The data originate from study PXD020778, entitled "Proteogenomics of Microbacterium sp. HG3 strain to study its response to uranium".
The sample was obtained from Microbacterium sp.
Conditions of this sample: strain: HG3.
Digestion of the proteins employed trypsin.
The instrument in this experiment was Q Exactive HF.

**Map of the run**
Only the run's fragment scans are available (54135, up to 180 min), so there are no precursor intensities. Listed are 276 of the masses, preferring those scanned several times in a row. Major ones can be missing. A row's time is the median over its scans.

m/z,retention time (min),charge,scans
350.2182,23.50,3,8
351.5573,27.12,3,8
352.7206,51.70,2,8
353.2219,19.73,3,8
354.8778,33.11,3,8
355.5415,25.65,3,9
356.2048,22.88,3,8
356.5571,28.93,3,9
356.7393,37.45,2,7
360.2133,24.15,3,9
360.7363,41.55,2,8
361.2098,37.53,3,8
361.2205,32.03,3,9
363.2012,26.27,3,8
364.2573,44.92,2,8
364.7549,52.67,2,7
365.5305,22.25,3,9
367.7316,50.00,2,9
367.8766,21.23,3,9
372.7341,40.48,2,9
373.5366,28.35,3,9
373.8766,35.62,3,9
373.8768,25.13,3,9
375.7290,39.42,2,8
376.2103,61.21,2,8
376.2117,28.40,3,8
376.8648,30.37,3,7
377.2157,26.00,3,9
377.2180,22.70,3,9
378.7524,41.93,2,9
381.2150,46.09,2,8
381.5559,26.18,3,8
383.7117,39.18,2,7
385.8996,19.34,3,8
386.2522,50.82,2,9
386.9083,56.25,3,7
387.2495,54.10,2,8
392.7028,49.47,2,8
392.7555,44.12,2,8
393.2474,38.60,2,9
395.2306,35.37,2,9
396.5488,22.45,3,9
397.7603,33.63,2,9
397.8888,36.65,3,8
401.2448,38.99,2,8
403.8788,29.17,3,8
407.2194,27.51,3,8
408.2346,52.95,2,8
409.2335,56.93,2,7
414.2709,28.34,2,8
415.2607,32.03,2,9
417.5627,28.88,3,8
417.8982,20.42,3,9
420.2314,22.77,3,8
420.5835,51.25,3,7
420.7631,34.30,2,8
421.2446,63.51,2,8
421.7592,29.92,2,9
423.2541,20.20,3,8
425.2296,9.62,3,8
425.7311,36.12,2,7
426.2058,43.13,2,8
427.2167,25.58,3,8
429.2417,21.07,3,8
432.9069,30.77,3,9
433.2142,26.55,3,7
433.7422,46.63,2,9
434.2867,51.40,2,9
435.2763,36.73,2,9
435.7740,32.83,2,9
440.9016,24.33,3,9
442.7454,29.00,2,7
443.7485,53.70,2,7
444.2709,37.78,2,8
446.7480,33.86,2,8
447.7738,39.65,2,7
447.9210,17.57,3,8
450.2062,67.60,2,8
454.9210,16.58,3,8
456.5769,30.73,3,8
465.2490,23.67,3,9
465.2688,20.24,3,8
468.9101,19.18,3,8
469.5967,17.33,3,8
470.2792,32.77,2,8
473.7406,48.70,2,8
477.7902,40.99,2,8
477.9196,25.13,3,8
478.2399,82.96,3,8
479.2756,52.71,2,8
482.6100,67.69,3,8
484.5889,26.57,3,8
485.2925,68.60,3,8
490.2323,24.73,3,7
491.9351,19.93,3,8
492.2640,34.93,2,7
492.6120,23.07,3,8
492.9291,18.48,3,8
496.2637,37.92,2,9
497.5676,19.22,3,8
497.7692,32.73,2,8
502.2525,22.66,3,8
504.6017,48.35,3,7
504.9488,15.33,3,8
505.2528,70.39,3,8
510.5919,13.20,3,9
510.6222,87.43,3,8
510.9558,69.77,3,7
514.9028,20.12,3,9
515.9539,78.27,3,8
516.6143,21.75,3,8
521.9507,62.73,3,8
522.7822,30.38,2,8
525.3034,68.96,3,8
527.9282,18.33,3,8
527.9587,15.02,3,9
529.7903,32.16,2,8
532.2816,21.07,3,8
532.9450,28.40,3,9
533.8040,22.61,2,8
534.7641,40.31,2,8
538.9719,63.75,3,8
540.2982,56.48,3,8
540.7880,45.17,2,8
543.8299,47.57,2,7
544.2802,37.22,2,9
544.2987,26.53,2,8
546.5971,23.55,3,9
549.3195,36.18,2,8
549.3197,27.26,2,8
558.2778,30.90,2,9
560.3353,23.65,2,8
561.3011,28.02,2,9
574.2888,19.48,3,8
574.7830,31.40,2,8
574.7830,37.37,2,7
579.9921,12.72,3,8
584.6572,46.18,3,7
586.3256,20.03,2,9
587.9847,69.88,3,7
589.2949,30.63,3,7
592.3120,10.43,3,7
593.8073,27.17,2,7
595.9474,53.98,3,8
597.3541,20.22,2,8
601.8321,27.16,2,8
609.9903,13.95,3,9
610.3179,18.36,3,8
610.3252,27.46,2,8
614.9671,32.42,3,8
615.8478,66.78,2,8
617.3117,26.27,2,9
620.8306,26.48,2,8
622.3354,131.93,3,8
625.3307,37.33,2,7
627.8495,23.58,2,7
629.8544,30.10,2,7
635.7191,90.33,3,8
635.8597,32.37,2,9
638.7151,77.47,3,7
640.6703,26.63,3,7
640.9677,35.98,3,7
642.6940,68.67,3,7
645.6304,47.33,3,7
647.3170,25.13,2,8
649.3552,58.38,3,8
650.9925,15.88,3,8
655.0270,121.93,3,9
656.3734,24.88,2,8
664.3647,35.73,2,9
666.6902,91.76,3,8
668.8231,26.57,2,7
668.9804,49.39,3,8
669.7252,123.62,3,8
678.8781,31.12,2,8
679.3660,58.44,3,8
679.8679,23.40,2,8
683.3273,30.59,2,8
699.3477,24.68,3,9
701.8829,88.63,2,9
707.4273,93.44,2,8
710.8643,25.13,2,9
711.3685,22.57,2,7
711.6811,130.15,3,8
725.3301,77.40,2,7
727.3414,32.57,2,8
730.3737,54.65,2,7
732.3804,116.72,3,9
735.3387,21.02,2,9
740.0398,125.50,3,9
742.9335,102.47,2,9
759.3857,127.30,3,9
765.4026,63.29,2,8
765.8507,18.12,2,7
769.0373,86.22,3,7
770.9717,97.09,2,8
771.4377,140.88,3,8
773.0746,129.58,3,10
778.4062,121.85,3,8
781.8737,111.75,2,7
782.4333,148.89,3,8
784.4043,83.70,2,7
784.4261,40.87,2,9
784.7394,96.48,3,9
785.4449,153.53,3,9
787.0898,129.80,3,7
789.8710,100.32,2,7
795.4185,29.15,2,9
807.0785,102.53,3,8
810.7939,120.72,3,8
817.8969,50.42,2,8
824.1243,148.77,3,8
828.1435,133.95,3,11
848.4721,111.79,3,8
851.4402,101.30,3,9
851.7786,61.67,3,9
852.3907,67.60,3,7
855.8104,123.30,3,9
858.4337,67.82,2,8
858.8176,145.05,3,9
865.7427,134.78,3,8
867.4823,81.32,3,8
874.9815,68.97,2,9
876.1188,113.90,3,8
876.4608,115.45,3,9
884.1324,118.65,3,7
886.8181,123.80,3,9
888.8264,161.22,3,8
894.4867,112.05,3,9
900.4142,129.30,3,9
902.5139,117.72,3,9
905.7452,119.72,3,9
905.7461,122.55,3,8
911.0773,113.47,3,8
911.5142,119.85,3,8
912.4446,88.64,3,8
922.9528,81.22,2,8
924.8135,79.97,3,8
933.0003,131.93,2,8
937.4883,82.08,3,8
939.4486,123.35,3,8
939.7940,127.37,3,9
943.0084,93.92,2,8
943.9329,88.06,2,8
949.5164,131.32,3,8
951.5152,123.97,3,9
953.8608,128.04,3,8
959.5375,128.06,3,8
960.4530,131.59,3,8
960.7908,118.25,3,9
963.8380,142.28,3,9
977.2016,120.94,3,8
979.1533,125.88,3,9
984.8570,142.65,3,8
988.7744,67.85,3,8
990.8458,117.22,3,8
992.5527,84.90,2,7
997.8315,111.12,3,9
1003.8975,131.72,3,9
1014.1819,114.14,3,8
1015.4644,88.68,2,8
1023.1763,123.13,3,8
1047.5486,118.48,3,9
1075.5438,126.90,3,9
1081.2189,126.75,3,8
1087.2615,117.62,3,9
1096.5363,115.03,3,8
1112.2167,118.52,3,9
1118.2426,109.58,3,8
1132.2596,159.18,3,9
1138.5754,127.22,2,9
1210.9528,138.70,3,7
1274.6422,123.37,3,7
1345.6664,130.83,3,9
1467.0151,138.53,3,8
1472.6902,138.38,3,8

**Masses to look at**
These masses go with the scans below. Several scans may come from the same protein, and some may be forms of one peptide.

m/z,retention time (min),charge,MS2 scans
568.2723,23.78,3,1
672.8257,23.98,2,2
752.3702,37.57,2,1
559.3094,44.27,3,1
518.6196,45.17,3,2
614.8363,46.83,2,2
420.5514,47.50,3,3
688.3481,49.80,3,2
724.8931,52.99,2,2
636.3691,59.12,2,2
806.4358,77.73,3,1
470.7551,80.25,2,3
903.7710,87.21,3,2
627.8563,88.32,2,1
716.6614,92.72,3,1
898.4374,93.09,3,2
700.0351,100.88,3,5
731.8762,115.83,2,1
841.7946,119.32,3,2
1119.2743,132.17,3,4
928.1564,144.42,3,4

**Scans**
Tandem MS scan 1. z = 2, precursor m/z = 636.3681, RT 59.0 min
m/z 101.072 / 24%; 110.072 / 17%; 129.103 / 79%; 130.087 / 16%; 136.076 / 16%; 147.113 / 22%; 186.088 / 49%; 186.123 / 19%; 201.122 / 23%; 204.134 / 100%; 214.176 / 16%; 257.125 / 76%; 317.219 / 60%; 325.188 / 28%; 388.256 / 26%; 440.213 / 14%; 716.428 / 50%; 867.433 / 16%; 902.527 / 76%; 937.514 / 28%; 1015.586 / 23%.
Peak assignments:
ion	m/z
y2	204.134
y1-H2O	129.103
y9	902.527
b3	257.125
y3	317.219
y7	716.428
b2	186.088
b10-H2O	937.514
y4	388.256
a1	101.072
int LS	201.122
y1	147.113
y2-H2O	186.123
y1-NH3	130.087
b5-NH3	440.213
Candidates, best first:
1) QGALSVTNLAIGK (confidence 0.99)
Protein: Glutamate synthase subunit beta (NMQ05_08940, A0ACD4BB32, Microbacterium maritypicum)

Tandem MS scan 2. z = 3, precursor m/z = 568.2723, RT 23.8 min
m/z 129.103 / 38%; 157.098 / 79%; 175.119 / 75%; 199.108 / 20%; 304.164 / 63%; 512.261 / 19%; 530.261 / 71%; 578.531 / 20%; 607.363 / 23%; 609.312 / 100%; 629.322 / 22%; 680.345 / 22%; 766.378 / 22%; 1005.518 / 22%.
Peak assignments:
ion	m/z
y5	609.312
b2	157.098
y1	175.119
y2	304.164
a2	129.103
y9	1005.518
y6	680.345
y4	512.261
Candidates, best first:
1) VGAPEDEPDLAPAHER (confidence 0.90)

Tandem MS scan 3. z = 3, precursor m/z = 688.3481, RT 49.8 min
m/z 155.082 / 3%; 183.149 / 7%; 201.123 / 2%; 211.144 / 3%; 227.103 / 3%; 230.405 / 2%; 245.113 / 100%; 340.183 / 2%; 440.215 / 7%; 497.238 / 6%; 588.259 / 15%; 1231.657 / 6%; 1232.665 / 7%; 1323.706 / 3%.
Peak assignments:
ion	m/z
y2	245.113
b6	588.259
int PLGGD	440.215
int PL-CO	183.149
int PL	211.144
int GP	155.082
y2-H2O	227.103
Candidates, best first:
1) KTGADDPKPLEAVGPLGGDPE (confidence 0.60)

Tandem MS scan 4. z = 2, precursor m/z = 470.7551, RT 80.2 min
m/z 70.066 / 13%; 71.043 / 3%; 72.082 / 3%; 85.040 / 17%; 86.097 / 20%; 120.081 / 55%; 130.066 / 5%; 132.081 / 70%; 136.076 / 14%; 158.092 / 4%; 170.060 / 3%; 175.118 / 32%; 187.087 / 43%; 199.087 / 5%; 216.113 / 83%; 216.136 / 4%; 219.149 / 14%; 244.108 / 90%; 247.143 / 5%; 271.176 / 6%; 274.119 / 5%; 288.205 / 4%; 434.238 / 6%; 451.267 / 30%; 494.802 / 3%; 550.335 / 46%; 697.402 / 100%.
Peak assignments:
ion	m/z
y5	697.402
b2	244.108
a2	216.113
imm. F	120.081
y4	550.335
y1	175.118
y3	451.267
imm. L/I	86.097
imm. Y	136.076
int FV-CO	219.149
y2-NH3	271.176
y3-NH3	434.238
int FV	247.143
y2	288.205
y1-NH3	158.092
imm. V	72.082
Candidates, best first:
1) GWFVYLR (confidence 0.99)

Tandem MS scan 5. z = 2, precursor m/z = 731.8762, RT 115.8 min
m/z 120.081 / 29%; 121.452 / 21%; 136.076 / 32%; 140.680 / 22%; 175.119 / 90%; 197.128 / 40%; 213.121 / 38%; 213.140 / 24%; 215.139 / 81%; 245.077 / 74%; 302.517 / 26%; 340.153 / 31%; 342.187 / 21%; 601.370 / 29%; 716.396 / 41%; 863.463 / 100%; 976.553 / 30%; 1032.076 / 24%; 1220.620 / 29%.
Peak assignments:
ion	m/z
y7	863.463
y1	175.119
a2	215.139
int DE	245.077
y6	716.396
b3-H2O	340.153
y8	976.553
y10	1220.620
imm. F	120.081
y5	601.370
Candidates, best first:
1) ELDELFDVLVDR (confidence 0.99)

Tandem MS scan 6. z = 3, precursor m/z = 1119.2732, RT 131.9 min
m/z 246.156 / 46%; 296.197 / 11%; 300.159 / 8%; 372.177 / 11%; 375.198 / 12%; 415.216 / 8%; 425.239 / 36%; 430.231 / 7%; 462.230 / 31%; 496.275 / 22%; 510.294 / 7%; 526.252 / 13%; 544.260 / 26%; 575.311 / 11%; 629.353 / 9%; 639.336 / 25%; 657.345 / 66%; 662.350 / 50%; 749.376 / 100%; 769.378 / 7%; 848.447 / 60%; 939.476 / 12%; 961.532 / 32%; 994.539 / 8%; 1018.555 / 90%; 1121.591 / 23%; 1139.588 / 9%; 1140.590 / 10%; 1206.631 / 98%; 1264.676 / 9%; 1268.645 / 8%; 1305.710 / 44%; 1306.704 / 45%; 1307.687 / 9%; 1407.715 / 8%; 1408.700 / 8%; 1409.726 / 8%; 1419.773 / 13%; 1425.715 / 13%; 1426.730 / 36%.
Peak assignments: none
Candidates, best first: no reliable match

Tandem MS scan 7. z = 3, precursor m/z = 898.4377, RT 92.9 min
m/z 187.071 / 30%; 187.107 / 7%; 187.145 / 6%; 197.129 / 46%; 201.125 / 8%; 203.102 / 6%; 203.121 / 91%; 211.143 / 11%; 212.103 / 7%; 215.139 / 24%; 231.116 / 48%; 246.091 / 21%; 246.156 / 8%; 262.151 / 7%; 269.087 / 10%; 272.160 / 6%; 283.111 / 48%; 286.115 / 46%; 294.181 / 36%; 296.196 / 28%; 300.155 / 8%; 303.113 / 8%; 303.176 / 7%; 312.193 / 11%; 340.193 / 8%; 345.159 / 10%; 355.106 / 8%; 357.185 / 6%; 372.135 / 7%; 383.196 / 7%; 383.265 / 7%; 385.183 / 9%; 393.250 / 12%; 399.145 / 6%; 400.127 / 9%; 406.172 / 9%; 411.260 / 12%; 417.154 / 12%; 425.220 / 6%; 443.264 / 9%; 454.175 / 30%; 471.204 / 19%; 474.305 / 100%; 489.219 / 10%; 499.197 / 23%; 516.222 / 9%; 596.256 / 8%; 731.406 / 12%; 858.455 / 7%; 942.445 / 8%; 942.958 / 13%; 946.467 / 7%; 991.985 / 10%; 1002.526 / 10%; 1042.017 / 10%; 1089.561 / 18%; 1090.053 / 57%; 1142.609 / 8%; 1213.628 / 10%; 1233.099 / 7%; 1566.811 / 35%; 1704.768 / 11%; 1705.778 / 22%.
Peak assignments:
ion	m/z
y4	474.305
a2	203.121
b2	231.116
int NGN	286.115
int PVV	296.196
b5-NH3	499.197
y19++	1089.561
y7	731.406
int MNGN	417.154
b3	345.159
y9	1002.526
int PVVF	443.264
b5	516.222
int MNG	303.113
b6-NH3	596.256
Candidates, best first:
1) VMNGNPVVFFQDVEDRDAADSLVR (confidence 0.90)

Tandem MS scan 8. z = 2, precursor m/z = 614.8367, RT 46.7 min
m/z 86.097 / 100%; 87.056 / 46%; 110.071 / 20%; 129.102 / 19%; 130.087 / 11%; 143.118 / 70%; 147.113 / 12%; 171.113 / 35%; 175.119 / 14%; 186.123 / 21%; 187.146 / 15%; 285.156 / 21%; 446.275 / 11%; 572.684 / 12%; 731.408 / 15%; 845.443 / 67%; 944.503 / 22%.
Peak assignments:
ion	m/z
imm. L/I	86.097
a2	143.118
y8	845.443
imm. N	87.056
b2	171.113
y9	944.503
b3	285.156
y7	731.408
y1	175.119
y4	446.275
Candidates, best first:
1) GLNVNDAVTAVR (confidence 0.99)
Protein: ABC transporter permease (PWF71_02105, A0AAJ5VC18, Microbacterium maritypicum)

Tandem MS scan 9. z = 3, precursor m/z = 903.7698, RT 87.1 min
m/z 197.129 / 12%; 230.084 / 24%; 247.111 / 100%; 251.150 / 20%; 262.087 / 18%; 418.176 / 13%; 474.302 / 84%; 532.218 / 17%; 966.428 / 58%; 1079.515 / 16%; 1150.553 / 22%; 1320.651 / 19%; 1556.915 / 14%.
Against scan 7, the neutral mass is about 16.00 Da heavier. Shared peaks include scan 7's y4. Shifted by that mass: scan 7's b2 to 247.111, b5 to 532.218.
Peak assignments:
ion	m/z
b2	247.111
y4	474.302
int M(ox)N	262.087
b5	532.218
b4	418.176
int PV	197.129
Candidates, best first:
1) VM(ox)NGNPVVFFQDVEDRDAADSLVR (confidence 0.60)
Looks chimeric with: SSISLGLALGC(cam)SIAESSR [z=2] - y9 966.428, y10 1079.515, y11 1150.553, y13 1320.651

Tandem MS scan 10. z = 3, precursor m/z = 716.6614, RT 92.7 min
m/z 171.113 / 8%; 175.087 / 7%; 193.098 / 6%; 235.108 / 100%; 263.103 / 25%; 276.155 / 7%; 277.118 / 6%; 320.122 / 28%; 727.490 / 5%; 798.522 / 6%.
Peak assignments:
ion	m/z
a2	235.108
b3	320.122
b2	263.103
int GL	171.113
y2	276.155
int FE	277.118
Candidates, best first:
1) DFGLTDFELELSM(ox)KDDEK (confidence 0.60)

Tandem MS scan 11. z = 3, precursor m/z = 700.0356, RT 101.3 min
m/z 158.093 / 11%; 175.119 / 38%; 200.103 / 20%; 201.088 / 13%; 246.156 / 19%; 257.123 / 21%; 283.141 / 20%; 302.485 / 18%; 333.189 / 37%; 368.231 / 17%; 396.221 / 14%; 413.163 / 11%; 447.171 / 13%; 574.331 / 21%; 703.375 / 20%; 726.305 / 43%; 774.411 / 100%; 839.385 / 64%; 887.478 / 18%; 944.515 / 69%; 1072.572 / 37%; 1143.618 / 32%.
Peak assignments: none
Candidates, best first: no peptide assigned

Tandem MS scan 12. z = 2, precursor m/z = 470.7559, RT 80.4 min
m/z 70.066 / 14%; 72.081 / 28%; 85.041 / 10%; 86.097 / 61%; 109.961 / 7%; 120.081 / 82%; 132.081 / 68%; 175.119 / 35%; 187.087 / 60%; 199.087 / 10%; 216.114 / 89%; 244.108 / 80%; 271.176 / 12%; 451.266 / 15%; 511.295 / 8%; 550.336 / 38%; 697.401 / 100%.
The same precursor as scan 4 and at about the same time. Recurring here: that scan's b2, y1, y3, y4 and y5.
Peak assignments:
ion	m/z
y5	697.401
a2	216.114
imm. F	120.081
b2	244.108
imm. L/I	86.097
y4	550.336
y1	175.119
imm. V	72.081
y3	451.266
y2-NH3	271.176
Candidates, best first:
1) GWFVYLR (confidence 0.99)

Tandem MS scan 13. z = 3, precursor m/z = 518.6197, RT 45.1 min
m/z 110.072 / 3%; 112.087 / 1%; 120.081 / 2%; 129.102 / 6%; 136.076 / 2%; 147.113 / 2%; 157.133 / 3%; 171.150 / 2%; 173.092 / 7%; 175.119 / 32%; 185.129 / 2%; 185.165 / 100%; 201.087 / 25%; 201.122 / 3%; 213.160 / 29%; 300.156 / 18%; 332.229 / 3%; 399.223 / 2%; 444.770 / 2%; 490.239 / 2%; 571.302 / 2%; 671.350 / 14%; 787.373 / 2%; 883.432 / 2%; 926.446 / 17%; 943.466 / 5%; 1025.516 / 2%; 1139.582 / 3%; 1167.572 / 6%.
Peak assignments:
ion	m/z
a2	185.165
y1	175.119
b2	213.160
int AE	201.087
int AEV	300.156
y7-NH3	926.446
y11++	671.350
int AE-CO	173.092
y7	943.466
int IA-CO	157.133
int IA	185.129
y3	490.239
y9++	571.302
int AEVV	399.223
y8-NH3	1025.516
imm. R-NH3	112.087
Candidates, best first:
1) VIAEVVPAREWER (confidence 0.90)

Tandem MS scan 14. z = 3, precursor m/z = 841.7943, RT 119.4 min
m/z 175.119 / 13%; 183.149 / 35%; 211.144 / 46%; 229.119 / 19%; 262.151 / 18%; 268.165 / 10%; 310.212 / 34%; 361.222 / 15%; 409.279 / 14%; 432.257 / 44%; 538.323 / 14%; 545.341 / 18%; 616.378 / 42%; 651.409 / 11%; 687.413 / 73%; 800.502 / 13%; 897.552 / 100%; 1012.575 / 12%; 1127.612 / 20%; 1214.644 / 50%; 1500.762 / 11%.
Peak assignments:
ion	m/z
y9	897.552
y7	687.413
y12	1214.644
int LP	211.144
y4	432.257
y6	616.378
int LP-CO	183.149
int PLV	310.212
y11	1127.612
b2	229.119
y2	262.151
y5	545.341
y3	361.222
int PLVV	409.279
y1	175.119
y8	800.502
y10	1012.575
b6	651.409
y15	1500.762
Candidates, best first:
1) LDLPLVVATTTNASDDPIAALAVSR (confidence 0.99)

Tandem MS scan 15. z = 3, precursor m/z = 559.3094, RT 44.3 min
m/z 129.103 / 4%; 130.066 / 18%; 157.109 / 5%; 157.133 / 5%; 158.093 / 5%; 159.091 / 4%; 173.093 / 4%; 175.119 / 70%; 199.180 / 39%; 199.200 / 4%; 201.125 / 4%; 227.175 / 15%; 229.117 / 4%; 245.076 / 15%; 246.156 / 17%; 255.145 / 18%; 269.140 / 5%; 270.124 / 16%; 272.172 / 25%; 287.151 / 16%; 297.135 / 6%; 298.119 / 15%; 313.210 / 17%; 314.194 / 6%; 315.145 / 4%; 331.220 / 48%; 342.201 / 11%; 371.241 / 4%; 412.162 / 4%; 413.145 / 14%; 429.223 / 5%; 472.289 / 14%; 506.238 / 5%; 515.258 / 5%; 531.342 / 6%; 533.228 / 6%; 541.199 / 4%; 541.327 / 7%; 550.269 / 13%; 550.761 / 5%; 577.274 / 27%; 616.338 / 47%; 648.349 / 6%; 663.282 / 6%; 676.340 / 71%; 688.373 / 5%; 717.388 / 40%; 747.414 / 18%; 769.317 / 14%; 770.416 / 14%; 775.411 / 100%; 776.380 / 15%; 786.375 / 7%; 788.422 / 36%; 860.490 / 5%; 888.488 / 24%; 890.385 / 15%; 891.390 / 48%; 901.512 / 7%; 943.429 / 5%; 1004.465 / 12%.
Peak assignments:
ion	m/z
b7	775.411
b6	676.340
y1	175.119
y6	616.338
y7	717.388
y8	788.422
b5	577.274
y2	272.172
b8	888.488
a7	747.414
y2-NH3	255.145
y8-H2O	770.416
y4	472.289
y11-H2O++	541.327
y9	901.512
a6	648.349
y1-H2O	157.109
y1-NH3	158.093
b4	506.238
y3	371.241
int TV	201.125
int AT	173.093
Candidates, best first:
1) ARYDAVVIATGSTVPR (confidence 0.99)
Protein: Glutamate synthase subunit beta (NMQ05_08940, A0ACD4BB32, Microbacterium maritypicum)

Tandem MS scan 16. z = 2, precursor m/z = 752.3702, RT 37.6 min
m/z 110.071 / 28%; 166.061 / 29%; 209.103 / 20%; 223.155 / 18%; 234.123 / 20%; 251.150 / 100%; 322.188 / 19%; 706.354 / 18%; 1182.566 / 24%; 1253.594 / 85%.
Peak assignments:
ion	m/z
b2	251.150
y11	1253.594
imm. H	110.071
y10	1182.566
int HA	209.103
b3	322.188
y6	706.354
a2	223.155
Candidates, best first:
1) LHATNNFPEFTGR (confidence 0.90)
Protein: Glutamate synthase subunit beta (NMQ05_08940, A0ACD4BB32, Microbacterium maritypicum)

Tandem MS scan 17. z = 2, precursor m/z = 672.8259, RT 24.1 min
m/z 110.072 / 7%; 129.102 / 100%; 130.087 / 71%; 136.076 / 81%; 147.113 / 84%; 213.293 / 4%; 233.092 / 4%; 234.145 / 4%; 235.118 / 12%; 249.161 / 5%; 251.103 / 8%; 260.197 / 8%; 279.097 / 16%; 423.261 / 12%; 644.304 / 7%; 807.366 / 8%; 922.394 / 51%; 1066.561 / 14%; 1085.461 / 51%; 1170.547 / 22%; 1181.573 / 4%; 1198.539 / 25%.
Peak assignments:
ion	m/z
y1-H2O	129.102
y1	147.113
imm. Y	136.076
y1-NH3	130.087
b9	1085.461
b8	922.394
b10	1198.539
a10	1170.547
b2	279.097
y9	1066.561
y3	423.261
a2	251.103
b7	807.366
y2	260.197
y10	1181.573
Candidates, best first:
1) YDTGDRVDYIK (confidence 0.99)
Protein: UTP--glucose-1-phosphate uridylyltransferase (galU, A0AAD3X3Z9, Microbacterium maritypicum)

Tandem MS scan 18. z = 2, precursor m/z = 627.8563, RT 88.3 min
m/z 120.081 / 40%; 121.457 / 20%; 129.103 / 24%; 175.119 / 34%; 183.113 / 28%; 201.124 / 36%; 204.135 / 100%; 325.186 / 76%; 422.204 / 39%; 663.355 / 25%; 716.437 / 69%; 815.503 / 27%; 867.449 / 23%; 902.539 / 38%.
Relative to scan 1, this peptide measures about 17.02 Da lighter. Recurring here: that scan's y2, y7 and y9.
Peak assignments:
ion	m/z
y2	204.135
y7	716.437
b5-H2O	422.204
y9	902.539
int LS	201.124
int LS-H2O	183.113
y8	815.503
y1-H2O	129.103
b9	867.449
Candidates, best first:
1) (pyro)-QGALSVTNLAIGK (confidence 0.90)
Protein: Glutamate synthase subunit beta (NMQ05_08940, A0ACD4BB32, Microbacterium maritypicum)

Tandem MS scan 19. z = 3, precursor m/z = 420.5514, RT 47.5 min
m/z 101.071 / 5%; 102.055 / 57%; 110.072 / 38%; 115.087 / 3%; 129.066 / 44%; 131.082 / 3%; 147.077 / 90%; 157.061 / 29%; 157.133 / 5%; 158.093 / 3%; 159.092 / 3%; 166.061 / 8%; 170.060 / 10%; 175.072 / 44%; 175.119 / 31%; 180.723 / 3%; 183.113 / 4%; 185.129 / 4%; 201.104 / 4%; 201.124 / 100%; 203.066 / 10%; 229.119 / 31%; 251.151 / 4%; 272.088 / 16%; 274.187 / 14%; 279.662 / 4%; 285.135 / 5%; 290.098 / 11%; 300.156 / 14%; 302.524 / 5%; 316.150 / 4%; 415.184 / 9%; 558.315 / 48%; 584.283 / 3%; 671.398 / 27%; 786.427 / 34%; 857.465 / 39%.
Peak assignments:
ion	m/z
int DL-CO	201.124
a2	147.077
y4	558.315
b2	175.072
y7	857.465
imm. H	110.072
y6	786.427
y1	175.119
int DL	229.119
b2-H2O	157.061
y5	671.398
b3-H2O	272.088
int DLA	300.156
y2	274.187
b3	290.098
int SD	203.066
int DLAD	415.184
int LA-CO	157.133
int HF	285.135
int LA	185.129
y4++	279.662
int IH	251.151
int SDL	316.150
y1-NH3	158.093
Candidates, best first:
1) SSDLADIHFVR (confidence 0.99)
Protein: UTP--glucose-1-phosphate uridylyltransferase (galU, A0AAD3X3Z9, Microbacterium maritypicum)

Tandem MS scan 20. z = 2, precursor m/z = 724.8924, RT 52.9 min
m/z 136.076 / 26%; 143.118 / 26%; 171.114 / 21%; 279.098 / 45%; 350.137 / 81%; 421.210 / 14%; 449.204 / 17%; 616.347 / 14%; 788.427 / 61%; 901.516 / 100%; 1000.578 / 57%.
Against scan 15, the neutral mass is about 227.14 Da lighter. Shared peaks include that scan's y6, y8 and y9. Shifted by that mass: scan 15's b4 to 279.098 (b2 here), b5 to 350.137 (b3 here), b6 to 449.204 (b4 here).
Peak assignments:
ion	m/z
y9	901.516
b3	350.137
y8	788.427
y10	1000.578
b2	279.098
imm. Y	136.076
int AV-CO	143.118
int AV	171.114
b4	449.204
y6	616.347
a4	421.210
Candidates, best first:
1) YDAVVIATGSTVPR (confidence 0.90)
Protein: Glutamate synthase subunit beta (NMQ05_08940, A0ACD4BB32, Microbacterium maritypicum)

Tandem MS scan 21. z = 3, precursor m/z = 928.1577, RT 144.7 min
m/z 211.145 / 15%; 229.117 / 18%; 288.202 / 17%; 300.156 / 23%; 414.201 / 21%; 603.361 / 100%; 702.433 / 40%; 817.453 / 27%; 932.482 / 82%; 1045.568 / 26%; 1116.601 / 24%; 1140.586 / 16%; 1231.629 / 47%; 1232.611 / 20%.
Peak assignments:
ion	m/z
y5	603.361
y8	932.482
y11	1231.629
y6	702.433
y7	817.453
y9	1045.568
y10	1116.601
b3	300.156
b2	229.117
y2	288.202
int PL	211.145
Candidates, best first:
1) IDAAGVAPLAETLSEIDAIDDVPAFLR (confidence 0.90)

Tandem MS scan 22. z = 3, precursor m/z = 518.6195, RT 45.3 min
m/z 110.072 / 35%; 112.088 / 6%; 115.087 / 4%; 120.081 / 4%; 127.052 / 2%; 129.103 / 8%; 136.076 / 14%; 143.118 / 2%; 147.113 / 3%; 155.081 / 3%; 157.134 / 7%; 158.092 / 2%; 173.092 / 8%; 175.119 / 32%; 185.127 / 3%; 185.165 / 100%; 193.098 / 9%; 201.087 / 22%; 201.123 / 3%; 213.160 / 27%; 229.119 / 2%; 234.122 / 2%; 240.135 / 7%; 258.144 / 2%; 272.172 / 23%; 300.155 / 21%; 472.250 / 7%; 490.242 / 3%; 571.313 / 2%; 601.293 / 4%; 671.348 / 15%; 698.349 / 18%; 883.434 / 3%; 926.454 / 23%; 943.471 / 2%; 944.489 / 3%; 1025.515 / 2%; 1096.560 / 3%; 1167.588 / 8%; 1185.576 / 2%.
The same precursor as scan 13 and at about the same time. Recurring here: scan 13's b2, y1, y3, y7, y9++ and y11++.
Peak assignments:
ion	m/z
a2	185.165
y1	175.119
b2	213.160
y7-NH3	926.454
int AE	201.087
int AEV	300.155
y11++	671.348
int AE-CO	173.092
y7++	472.250
int IA-CO	157.134
imm. R-NH3	112.088
y3	490.242
int IA	185.127
int EV-CO	201.123
y8-NH3	1025.515
y9++	571.313
y7	943.471
y1-NH3	158.092
int EV	229.119
Candidates, best first:
1) VIAEVVPAREWER (confidence 0.90)

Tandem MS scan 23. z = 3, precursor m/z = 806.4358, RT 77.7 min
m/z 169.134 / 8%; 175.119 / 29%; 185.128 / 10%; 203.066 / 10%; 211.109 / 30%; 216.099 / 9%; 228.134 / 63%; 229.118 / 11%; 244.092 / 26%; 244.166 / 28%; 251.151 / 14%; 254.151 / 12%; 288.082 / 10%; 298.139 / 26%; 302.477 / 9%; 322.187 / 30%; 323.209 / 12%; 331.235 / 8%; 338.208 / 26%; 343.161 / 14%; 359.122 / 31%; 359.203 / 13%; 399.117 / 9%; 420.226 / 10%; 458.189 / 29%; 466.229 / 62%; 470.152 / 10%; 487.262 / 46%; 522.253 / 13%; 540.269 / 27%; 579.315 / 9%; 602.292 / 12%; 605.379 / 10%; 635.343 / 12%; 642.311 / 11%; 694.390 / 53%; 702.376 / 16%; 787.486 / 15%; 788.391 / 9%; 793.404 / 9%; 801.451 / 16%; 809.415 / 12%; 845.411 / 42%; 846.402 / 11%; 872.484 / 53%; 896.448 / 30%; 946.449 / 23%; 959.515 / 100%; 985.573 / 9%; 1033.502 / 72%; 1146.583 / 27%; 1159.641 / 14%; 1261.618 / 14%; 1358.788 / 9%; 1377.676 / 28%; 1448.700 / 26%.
Peak assignments: none
Candidates, best first: no reliable match

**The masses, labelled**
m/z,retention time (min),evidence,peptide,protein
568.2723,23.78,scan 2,VGAPEDEPDLAPAHER,-
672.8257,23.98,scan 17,YDTGDRVDYIK,galU
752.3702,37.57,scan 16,LHATNNFPEFTGR,Glutamate synthase subunit beta (A0ACD4BB32)
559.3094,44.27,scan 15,ARYDAVVIATGSTVPR,Glutamate synthase subunit beta (A0ACD4BB32)
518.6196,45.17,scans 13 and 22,VIAEVVPAREWER,-
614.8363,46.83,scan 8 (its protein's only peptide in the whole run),GLNVNDAVTAVR,ABC transporter permease (A0AAJ5VC18) (rests on one peptide)
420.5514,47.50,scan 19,SSDLADIHFVR,galU
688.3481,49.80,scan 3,KTGADDPKPLEAVGPLGGDPE (uncertain),-
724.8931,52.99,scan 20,YDAVVIATGSTVPR,Glutamate synthase subunit beta (A0ACD4BB32)
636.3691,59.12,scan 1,QGALSVTNLAIGK,Glutamate synthase subunit beta (A0ACD4BB32)
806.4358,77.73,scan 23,unassigned,-
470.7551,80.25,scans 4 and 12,GWFVYLR,-
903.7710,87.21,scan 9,VM(ox)NGNPVVFFQDVEDRDAADSLVR (uncertain),-
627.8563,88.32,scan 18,(pyro)-QGALSVTNLAIGK,Glutamate synthase subunit beta (A0ACD4BB32)
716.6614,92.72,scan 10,DFGLTDFELELSM(ox)KDDEK (uncertain),-
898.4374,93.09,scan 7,VMNGNPVVFFQDVEDRDAADSLVR,-
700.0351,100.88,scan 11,unassigned,-
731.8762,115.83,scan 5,ELDELFDVLVDR,-
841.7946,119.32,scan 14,LDLPLVVATTTNASDDPIAALAVSR,-
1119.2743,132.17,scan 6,unassigned,-
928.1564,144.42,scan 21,IDAAGVAPLAETLSEIDAIDDVPAFLR,-

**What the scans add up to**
- Scans 1, 15, 16, 18 and 20: 4 peptides of Glutamate synthase subunit beta (NMQ05_08940, A0ACD4BB32, Microbacterium maritypicum). These scans cover residues 84-96, 228-243 and 304-316 of its 488 residues.
- Scans 17 and 19: 2 peptides of UTP--glucose-1-phosphate uridylyltransferase (galU, A0AAD3X3Z9, Microbacterium maritypicum). These scans cover residues 94-104 and 258-268 of its 295 residues.